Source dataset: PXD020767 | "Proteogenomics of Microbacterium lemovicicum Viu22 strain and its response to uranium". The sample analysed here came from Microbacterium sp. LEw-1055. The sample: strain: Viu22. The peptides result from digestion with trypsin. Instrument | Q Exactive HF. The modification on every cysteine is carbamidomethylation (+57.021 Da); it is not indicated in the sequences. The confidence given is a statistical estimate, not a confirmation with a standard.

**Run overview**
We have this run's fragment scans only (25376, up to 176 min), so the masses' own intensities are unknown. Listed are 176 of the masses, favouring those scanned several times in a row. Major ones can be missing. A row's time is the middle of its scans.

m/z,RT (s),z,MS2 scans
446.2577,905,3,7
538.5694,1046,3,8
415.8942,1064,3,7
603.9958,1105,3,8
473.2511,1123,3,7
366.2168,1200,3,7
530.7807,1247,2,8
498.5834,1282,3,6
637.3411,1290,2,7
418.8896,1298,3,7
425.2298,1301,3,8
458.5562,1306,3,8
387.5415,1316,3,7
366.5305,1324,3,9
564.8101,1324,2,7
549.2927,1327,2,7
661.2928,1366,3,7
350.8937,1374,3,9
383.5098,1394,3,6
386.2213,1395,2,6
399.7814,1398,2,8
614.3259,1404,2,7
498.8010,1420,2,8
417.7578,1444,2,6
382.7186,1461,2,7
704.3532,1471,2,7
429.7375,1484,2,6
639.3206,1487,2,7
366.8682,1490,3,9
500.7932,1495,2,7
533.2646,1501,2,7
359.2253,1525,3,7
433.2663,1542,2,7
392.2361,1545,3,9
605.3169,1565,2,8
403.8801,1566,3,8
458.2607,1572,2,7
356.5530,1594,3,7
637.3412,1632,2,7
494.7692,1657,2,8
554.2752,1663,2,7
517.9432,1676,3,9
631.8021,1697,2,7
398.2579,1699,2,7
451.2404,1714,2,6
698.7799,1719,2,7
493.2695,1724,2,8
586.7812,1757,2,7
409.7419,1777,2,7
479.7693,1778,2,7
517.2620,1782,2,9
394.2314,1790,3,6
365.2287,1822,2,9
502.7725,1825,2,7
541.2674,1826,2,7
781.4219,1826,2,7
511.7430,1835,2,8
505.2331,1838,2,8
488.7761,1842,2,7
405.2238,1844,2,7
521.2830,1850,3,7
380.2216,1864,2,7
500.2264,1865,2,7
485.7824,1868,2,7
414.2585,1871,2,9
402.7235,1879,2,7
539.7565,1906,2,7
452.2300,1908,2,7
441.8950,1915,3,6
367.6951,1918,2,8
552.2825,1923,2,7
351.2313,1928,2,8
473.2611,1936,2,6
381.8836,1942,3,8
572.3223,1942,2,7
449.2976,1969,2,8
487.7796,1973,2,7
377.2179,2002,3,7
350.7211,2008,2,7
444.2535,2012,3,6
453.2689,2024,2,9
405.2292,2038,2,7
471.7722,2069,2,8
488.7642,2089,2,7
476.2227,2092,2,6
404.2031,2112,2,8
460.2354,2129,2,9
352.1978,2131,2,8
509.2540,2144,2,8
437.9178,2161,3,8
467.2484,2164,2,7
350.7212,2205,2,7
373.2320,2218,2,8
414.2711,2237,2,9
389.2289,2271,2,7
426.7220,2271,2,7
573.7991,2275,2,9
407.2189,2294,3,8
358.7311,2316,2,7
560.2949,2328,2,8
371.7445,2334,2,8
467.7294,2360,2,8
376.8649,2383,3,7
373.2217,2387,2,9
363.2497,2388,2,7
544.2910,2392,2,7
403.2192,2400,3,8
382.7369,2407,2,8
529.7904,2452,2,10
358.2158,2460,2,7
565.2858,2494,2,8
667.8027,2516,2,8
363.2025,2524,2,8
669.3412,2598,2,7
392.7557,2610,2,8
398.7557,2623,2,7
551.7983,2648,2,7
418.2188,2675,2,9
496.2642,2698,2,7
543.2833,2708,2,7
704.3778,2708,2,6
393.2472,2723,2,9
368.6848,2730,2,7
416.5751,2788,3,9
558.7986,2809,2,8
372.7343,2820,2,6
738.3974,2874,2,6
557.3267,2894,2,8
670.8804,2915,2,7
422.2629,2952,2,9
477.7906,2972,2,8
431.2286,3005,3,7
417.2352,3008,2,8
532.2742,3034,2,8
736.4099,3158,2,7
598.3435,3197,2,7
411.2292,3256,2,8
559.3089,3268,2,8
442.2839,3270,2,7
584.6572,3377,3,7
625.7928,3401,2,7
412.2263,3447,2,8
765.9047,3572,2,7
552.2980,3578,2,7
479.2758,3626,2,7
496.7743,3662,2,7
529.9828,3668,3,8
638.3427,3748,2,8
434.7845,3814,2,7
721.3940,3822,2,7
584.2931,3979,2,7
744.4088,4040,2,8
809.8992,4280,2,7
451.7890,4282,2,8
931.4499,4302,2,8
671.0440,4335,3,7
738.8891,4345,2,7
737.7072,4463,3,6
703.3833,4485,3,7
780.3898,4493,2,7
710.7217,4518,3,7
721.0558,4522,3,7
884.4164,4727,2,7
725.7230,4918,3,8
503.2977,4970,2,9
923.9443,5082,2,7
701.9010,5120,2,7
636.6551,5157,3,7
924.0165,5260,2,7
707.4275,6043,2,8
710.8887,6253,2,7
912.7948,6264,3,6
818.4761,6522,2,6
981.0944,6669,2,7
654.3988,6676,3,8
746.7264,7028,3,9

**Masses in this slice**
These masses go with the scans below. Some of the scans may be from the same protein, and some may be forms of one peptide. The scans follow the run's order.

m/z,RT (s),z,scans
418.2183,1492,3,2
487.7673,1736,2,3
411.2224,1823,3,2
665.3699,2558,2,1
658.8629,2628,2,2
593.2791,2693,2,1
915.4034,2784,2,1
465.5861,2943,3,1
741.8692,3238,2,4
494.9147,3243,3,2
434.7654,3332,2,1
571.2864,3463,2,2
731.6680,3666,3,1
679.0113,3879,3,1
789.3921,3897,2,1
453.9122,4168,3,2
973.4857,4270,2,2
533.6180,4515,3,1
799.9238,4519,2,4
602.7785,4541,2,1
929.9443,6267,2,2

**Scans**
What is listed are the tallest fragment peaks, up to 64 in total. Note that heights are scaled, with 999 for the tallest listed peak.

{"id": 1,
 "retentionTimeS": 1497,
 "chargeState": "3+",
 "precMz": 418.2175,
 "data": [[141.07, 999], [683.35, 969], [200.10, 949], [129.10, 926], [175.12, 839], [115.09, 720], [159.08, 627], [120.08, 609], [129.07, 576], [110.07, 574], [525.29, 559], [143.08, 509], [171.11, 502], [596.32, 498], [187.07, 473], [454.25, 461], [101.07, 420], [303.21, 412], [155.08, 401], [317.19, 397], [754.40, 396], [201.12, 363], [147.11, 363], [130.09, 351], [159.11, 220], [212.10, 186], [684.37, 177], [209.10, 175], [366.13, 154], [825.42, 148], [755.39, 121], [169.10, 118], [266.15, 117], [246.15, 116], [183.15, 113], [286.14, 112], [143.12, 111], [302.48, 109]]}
First choice: ADLGAAASAAHAAR
Posterior probability: 99%
Runners-up: nothing close
Fragment assignments: [(683.35, "y7"), (200.10, "internal GAA"), (175.12, "y1"), (159.08, "a2"), (110.07, "imm(H)"), (525.29, "y5"), (596.32, "y6"), (187.07, "b2"), (454.25, "y4"), (317.19, "y3"), (754.40, "y8"), (825.42, "y9"), (246.15, "y2")]

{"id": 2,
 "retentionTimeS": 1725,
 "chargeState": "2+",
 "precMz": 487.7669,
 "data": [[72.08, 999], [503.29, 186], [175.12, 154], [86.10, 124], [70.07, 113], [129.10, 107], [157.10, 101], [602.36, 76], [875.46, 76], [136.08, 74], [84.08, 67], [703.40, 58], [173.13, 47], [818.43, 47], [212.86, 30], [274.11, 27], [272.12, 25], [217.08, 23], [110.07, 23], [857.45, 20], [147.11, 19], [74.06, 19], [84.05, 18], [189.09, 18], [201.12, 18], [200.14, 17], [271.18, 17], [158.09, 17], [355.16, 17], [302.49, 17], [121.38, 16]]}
First choice: VGDTVTNLR
Posterior probability: 99%
Runners-up: nothing close
Fragment assignments: [(72.08, "imm(V)"), (503.29, "y4"), (175.12, "y1"), (86.10, "imm(L/I)"), (129.10, "a2"), (157.10, "b2"), (602.36, "y5"), (875.46, "y8"), (703.40, "y6"), (173.13, "internal TV-CO"), (818.43, "y7"), (274.11, "internal GDT"), (272.12, "b3"), (217.08, "internal DT"), (857.45, "y8-H2O"), (74.06, "imm(T)"), (189.09, "internal DT-CO"), (201.12, "internal TV"), (271.18, "y2-NH3"), (158.09, "y1-NH3"), (355.16, "b4-H2O")]

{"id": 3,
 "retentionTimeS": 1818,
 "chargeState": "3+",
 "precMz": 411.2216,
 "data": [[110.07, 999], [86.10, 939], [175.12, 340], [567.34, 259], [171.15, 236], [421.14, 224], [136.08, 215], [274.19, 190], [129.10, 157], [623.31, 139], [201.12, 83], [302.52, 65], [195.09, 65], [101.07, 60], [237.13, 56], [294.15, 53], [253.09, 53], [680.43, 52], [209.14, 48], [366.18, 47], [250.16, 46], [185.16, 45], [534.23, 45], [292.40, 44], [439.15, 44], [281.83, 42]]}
First choice: EGHDLIGVHVR
Posterior probability: 99%
Runners-up: nothing close
Fragment assignments: [(110.07, "imm(H)"), (86.10, "imm(L/I)"), (175.12, "y1"), (567.34, "y5"), (421.14, "b4-H2O"), (274.19, "y2"), (195.09, "internal GH"), (237.13, "internal VH"), (294.15, "internal GVH"), (253.09, "internal HD"), (680.43, "y6"), (209.14, "internal VH-CO"), (366.18, "internal HDL"), (534.23, "b5-H2O"), (439.15, "b4")]

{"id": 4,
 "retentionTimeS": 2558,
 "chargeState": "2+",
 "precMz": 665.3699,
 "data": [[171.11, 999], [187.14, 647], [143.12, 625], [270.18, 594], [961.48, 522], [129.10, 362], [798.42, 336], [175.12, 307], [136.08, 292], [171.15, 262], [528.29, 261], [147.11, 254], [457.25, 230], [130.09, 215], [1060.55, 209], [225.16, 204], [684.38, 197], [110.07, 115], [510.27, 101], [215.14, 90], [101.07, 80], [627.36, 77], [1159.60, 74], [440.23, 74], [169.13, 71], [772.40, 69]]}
First choice: AVVVYNGVAGPQR
Posterior probability: 99%
Runners-up: nothing close
Fragment assignments: [(171.11, "b2"), (143.12, "a2"), (270.18, "b3"), (961.48, "y9"), (798.42, "y8"), (175.12, "y1"), (136.08, "imm(Y)"), (528.29, "y5"), (457.25, "y4"), (1060.55, "y10"), (684.38, "y7"), (101.07, "imm(Q)"), (627.36, "y6"), (1159.60, "y11"), (440.23, "y4-NH3")]

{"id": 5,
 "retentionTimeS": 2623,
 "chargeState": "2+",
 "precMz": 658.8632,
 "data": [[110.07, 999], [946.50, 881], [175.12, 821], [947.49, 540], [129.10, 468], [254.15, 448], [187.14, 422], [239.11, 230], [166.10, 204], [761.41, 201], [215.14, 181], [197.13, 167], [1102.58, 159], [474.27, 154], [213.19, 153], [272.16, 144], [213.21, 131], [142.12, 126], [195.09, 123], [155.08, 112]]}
First choice: LTGVGQSTVAIDR
Posterior probability: 99%
Runners-up: nothing close
Fragment assignments: [(946.50, "y9"), (175.12, "y1"), (254.15, "b3-H2O"), (187.14, "a2"), (761.41, "y7"), (215.14, "b2"), (197.13, "b2-H2O"), (1102.58, "y11"), (474.27, "y4"), (272.16, "b3")]

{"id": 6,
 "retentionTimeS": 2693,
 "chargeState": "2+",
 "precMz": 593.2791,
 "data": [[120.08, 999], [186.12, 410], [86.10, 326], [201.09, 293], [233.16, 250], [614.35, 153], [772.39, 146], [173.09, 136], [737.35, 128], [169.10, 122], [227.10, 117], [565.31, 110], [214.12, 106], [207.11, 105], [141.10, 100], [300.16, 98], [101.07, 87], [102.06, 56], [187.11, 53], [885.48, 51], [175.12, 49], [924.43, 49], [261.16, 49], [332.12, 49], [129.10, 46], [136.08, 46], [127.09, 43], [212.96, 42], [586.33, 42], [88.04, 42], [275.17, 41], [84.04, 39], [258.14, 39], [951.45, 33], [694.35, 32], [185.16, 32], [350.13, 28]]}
First choice: FSDVGDYQVR
Posterior probability: 99%
Runners-up: nothing close
Fragment assignments: [(120.08, "imm(F)"), (737.35, "y6"), (565.31, "y4"), (207.11, "a2"), (101.07, "imm(Q)"), (175.12, "y1"), (332.12, "b3-H2O"), (136.08, "imm(Y)"), (88.04, "imm(D)"), (84.04, "imm(Q-NH3)"), (951.45, "y8"), (350.13, "b3")]

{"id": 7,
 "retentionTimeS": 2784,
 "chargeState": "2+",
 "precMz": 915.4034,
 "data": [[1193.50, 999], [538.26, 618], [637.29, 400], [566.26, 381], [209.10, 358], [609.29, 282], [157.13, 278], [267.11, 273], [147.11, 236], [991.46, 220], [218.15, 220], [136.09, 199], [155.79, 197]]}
First choice: AIDEHAPDAAMQCAMAK
Posterior probability: 90%
Runners-up: nothing close
Fragment assignments: [(1193.50, "y11"), (538.26, "a5"), (637.29, "b6"), (566.26, "b5"), (209.10, "internal HA"), (157.13, "a2"), (267.11, "internal EH"), (147.11, "y1"), (991.46, "b10"), (218.15, "y2")]

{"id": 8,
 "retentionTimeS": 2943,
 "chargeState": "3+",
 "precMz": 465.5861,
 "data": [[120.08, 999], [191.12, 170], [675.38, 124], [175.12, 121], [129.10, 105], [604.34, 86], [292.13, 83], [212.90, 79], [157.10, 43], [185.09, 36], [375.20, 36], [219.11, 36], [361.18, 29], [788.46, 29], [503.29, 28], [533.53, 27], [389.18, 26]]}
First choice: FAPSGFLATKAER
Posterior probability: 99%
Runners-up: nothing close
Fragment assignments: [(120.08, "imm(F)"), (191.12, "a2"), (675.38, "y6"), (175.12, "y1"), (604.34, "y5"), (292.13, "internal SGF"), (157.10, "internal PS-CO"), (185.09, "internal PS"), (375.20, "y3"), (219.11, "b2"), (788.46, "y7"), (503.29, "y4"), (389.18, "internal PSGF")]

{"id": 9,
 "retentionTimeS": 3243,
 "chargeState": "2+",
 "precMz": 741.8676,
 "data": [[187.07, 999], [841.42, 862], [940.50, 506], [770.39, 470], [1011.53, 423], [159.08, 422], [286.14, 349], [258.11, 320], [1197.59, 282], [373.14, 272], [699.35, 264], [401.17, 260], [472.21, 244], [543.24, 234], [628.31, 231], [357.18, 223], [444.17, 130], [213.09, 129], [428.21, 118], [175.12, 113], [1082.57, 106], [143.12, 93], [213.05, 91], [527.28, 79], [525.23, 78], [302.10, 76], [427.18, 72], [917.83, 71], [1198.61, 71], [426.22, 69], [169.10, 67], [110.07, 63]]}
First choice: DAVDAAVAAATTHGGR
Posterior probability: 99%
Runners-up: nothing close
Fragment assignments: [(187.07, "b2"), (841.42, "y9"), (940.50, "y10"), (770.39, "y8"), (1011.53, "y11"), (159.08, "a2"), (286.14, "b3"), (258.11, "internal DAA"), (1197.59, "y13"), (699.35, "y7"), (401.17, "b4"), (472.21, "b5"), (543.24, "b6"), (628.31, "y6"), (357.18, "internal AVDA"), (175.12, "y1"), (1082.57, "y12"), (525.23, "b6-H2O"), (426.22, "y4"), (110.07, "imm(H)")]

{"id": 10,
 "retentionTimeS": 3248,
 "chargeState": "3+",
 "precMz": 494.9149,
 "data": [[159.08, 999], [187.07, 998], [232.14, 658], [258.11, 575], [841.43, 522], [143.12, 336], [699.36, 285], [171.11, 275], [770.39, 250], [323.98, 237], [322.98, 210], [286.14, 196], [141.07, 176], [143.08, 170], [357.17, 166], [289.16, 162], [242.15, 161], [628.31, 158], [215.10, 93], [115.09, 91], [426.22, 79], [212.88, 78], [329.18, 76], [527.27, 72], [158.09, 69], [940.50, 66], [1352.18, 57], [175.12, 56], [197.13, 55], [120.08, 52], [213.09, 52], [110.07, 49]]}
The same neutral mass as scan 9, at another charge and at about the same time. Recurring here: that scan's b3, y1, y4, y6, y7, y8, y9 and y10.
First choice: DAVDAAVAAATTHGGR
Posterior probability: 99%
Runners-up: nothing close
Fragment assignments: [(159.08, "a2"), (187.07, "b2"), (232.14, "y2"), (258.11, "internal DAA"), (841.43, "y9"), (143.12, "internal AV-CO"), (699.36, "y7"), (171.11, "internal AV"), (770.39, "y8"), (286.14, "b3"), (143.08, "internal AA"), (357.17, "internal AVDA"), (289.16, "y3"), (242.15, "internal AAV"), (628.31, "y6"), (215.10, "internal VD"), (115.09, "internal AA-CO"), (426.22, "y4"), (527.27, "y5"), (158.09, "y1-NH3"), (940.50, "y10"), (175.12, "y1"), (110.07, "imm(H)")]

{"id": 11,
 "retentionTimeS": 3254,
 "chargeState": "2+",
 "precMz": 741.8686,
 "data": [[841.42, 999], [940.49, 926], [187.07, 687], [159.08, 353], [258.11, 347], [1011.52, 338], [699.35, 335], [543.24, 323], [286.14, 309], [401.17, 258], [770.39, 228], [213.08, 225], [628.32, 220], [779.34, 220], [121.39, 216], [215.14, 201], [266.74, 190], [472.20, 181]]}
Same neutral mass as scan 10, at another charge and at about the same time. Shared peaks include that scan's b2, b3, y6, y7, y8, y9 and y10.
First choice: DAVDAAVAAATTHGGR
Posterior probability: 99%
Runners-up: nothing close
Fragment assignments: [(841.42, "y9"), (940.49, "y10"), (187.07, "b2"), (159.08, "a2"), (258.11, "internal DAA"), (1011.52, "y11"), (699.35, "y7"), (543.24, "b6"), (286.14, "b3"), (401.17, "b4"), (770.39, "y8"), (628.32, "y6"), (472.20, "b5")]

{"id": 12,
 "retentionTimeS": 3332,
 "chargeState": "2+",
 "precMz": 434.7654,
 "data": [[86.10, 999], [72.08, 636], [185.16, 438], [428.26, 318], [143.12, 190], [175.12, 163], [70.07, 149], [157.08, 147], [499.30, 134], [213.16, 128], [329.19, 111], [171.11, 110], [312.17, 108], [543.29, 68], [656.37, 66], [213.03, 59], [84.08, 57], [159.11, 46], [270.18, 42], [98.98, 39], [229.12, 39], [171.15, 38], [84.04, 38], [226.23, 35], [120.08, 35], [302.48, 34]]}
First choice: LVIDVPGR
Posterior probability: 99%
Runners-up: nothing close
Fragment assignments: [(86.10, "imm(L/I)"), (72.08, "imm(V)"), (185.16, "a2"), (428.26, "y4"), (175.12, "y1"), (70.07, "imm(P)"), (213.16, "b2"), (329.19, "y3"), (312.17, "y3-NH3"), (543.29, "y5"), (656.37, "y6"), (229.12, "internal ID")]

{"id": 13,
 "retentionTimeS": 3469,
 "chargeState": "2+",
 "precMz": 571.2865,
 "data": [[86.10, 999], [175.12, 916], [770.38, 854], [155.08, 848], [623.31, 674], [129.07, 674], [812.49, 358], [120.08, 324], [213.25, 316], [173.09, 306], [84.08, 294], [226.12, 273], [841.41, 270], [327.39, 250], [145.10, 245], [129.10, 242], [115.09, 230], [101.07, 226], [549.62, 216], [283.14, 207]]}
First choice: AGATAFTEFAR
Posterior probability: 99%
Runners-up: nothing close
Fragment assignments: [(175.12, "y1"), (770.38, "y6"), (155.08, "internal AT-H2O"), (623.31, "y5"), (129.07, "b2"), (120.08, "imm(F)"), (173.09, "internal AT"), (841.41, "y7"), (145.10, "internal AT-CO"), (101.07, "a2"), (283.14, "b4-H2O")]

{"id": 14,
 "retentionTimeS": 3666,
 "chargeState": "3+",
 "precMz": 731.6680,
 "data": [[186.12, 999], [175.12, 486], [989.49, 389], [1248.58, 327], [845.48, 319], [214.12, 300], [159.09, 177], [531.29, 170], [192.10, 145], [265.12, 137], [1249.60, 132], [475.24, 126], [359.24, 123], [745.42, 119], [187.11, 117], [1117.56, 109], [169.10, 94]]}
First choice: unknown

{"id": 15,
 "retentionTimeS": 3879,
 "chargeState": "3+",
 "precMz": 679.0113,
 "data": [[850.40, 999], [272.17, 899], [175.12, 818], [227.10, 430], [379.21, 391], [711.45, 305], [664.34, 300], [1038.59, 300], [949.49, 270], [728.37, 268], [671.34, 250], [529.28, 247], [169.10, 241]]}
First choice: RIGSDAAGTVSAVGEGVEGFR
Posterior probability: 90%
Runners-up: nothing close
Fragment assignments: [(850.40, "y8"), (175.12, "y1"), (379.21, "y3"), (664.34, "y6"), (728.37, "b8"), (671.34, "b7"), (529.28, "b5")]

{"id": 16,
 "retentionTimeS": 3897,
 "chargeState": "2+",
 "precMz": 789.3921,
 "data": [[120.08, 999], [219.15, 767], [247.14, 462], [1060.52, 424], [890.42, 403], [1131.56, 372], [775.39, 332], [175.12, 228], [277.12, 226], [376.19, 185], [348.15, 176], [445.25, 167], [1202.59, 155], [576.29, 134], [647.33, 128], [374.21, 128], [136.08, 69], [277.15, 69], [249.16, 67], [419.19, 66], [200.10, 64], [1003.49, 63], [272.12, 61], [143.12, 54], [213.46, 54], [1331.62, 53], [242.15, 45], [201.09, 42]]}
First choice: VFEAAGIDQAMAAQR
Posterior probability: 99%
Runners-up: nothing close
Fragment assignments: [(120.08, "imm(F)"), (219.15, "a2"), (247.14, "b2"), (1060.52, "y10"), (890.42, "y8"), (1131.56, "y11"), (775.39, "y7"), (175.12, "y1"), (277.12, "internal FE"), (376.19, "b3"), (348.15, "internal FEA"), (445.25, "y4"), (1202.59, "y12"), (576.29, "y5"), (647.33, "y6"), (374.21, "y3"), (419.19, "internal FEAA"), (200.10, "internal QA"), (1003.49, "y9"), (272.12, "internal EAA"), (1331.62, "y13"), (242.15, "internal AGI"), (201.09, "internal EA")]

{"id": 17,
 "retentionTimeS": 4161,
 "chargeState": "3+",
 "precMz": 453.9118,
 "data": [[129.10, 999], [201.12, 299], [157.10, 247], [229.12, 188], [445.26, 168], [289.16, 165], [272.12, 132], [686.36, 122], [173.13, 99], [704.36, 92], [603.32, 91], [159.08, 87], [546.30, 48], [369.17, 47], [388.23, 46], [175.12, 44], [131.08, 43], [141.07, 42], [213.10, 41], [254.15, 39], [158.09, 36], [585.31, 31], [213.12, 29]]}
First choice: GVDLASITGTGVGGR
Posterior probability: 99%
Runners-up: nothing close
Fragment assignments: [(129.10, "a2"), (201.12, "internal SI"), (157.10, "b2"), (229.12, "internal DL"), (445.26, "y5"), (289.16, "y3"), (272.12, "b3"), (686.36, "y8-H2O"), (173.13, "internal SI-CO"), (704.36, "y8"), (603.32, "y7"), (159.08, "internal AS"), (546.30, "y6"), (388.23, "y4"), (175.12, "y1"), (131.08, "internal AS-CO"), (141.07, "internal AS-H2O"), (158.09, "y1-NH3"), (585.31, "y7-H2O")]

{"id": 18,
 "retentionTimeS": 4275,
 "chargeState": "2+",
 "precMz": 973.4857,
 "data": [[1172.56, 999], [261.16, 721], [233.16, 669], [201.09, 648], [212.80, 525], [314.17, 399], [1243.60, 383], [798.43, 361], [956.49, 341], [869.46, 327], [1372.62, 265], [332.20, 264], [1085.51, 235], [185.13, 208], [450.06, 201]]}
First choice: FLAELEASESAAQAQGPRA
Posterior probability: 99%
Runners-up: nothing close
Fragment assignments: [(1172.56, "y12"), (261.16, "b2"), (233.16, "a2"), (201.09, "internal AE"), (314.17, "internal LAE"), (1243.60, "y13"), (798.43, "y8"), (956.49, "y10"), (869.46, "y9"), (1372.62, "y14"), (332.20, "b3"), (1085.51, "y11"), (185.13, "internal LA")]

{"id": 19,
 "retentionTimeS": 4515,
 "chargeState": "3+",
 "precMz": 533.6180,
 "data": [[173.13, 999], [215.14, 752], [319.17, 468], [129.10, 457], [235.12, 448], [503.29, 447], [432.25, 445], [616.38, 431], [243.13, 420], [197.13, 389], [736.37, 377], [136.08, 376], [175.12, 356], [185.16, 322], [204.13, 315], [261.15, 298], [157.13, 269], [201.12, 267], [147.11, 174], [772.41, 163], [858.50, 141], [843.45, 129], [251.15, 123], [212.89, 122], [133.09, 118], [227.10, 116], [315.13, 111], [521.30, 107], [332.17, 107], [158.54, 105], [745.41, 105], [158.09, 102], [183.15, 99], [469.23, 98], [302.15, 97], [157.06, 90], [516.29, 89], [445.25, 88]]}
First choice: TVAENPELELALGSR
Posterior probability: 99%
Runners-up: nothing close
Fragment assignments: [(173.13, "a2"), (319.17, "y3"), (503.29, "y5"), (432.25, "y4"), (616.38, "y6"), (175.12, "y1"), (201.12, "b2"), (858.50, "y8"), (315.13, "internal AEN"), (745.41, "y7"), (158.09, "y1-NH3"), (469.23, "internal PELE"), (302.15, "y3-NH3")]

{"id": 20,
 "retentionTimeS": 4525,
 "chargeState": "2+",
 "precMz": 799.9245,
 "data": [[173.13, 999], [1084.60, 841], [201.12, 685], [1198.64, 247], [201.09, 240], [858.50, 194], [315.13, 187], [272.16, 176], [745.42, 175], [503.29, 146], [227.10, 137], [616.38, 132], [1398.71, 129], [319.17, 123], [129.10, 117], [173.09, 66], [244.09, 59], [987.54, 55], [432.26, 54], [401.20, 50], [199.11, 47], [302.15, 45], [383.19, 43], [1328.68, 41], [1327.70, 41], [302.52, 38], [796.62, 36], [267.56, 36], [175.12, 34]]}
Same neutral mass as scan 19, in a different charge state and at about the same time. Recurring here: that scan's b2, y1, y3, y4, y5, y6, y7 and y8.
First choice: TVAENPELELALGSR
Posterior probability: 99%
Runners-up: nothing close
Fragment assignments: [(173.13, "a2"), (1084.60, "y10"), (201.12, "b2"), (1198.64, "y11"), (201.09, "internal AE"), (858.50, "y8"), (315.13, "internal AEN"), (272.16, "b3"), (745.42, "y7"), (503.29, "y5"), (227.10, "internal PE"), (616.38, "y6"), (319.17, "y3"), (173.09, "internal AE-CO"), (244.09, "internal EN"), (987.54, "y9"), (432.26, "y4"), (401.20, "b4"), (199.11, "internal PE-CO"), (302.15, "y3-NH3"), (383.19, "b4-H2O"), (1327.70, "y12"), (175.12, "y1")]

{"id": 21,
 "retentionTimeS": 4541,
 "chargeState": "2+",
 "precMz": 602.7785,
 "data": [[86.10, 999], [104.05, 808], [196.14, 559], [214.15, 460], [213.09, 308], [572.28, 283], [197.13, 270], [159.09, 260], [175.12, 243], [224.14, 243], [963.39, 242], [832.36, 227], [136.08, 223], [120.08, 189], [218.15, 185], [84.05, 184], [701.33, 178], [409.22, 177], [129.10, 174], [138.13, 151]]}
First choice: QLMMEYFSR
Posterior probability: 99%
Runners-up: nothing close
Fragment assignments: [(86.10, "imm(L/I)"), (104.05, "imm(M)"), (214.15, "a2"), (572.28, "y4"), (175.12, "y1"), (224.14, "b2-H2O"), (963.39, "y7"), (832.36, "y6"), (136.08, "imm(Y)"), (120.08, "imm(F)"), (84.05, "imm(E-H2O)"), (701.33, "y5"), (409.22, "y3")]

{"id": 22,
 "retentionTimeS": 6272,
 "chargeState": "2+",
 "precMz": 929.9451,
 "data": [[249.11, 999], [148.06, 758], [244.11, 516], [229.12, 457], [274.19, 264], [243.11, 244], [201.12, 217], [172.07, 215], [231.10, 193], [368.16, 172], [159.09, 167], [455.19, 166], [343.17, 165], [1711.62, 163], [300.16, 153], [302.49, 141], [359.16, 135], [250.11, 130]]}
First choice: WGVEQGAIDAIDINGATE
Posterior probability: 60%
Runners-up: nothing close
Fragment assignments: [(249.11, "y2"), (148.06, "y1"), (244.11, "b2"), (229.12, "internal VE"), (243.11, "internal NGA"), (201.12, "internal VE-CO"), (172.07, "internal NG"), (231.10, "y2-H2O"), (159.09, "imm(W)"), (343.17, "b3"), (300.16, "internal AID"), (359.16, "y4-H2O")]

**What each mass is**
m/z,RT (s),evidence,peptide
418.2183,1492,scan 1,ADLGAAASAAHAAR
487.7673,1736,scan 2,VGDTVTNLR
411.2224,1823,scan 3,EGHDLIGVHVR
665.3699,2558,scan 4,AVVVYNGVAGPQR
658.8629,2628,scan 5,LTGVGQSTVAIDR
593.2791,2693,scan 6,FSDVGDYQVR
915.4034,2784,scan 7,AIDEHAPDAAMQCAMAK
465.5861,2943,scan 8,FAPSGFLATKAER
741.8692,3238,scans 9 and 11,DAVDAAVAAATTHGGR
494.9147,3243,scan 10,DAVDAAVAAATTHGGR
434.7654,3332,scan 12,LVIDVPGR
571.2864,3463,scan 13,AGATAFTEFAR
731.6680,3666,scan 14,unassigned
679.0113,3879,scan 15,RIGSDAAGTVSAVGEGVEGFR
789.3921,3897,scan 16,VFEAAGIDQAMAAQR
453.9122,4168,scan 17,GVDLASITGTGVGGR
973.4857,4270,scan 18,FLAELEASESAAQAQGPRA
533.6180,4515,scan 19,TVAENPELELALGSR
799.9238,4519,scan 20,TVAENPELELALGSR
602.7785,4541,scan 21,QLMMEYFSR
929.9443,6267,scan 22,WGVEQGAIDAIDINGATE (uncertain)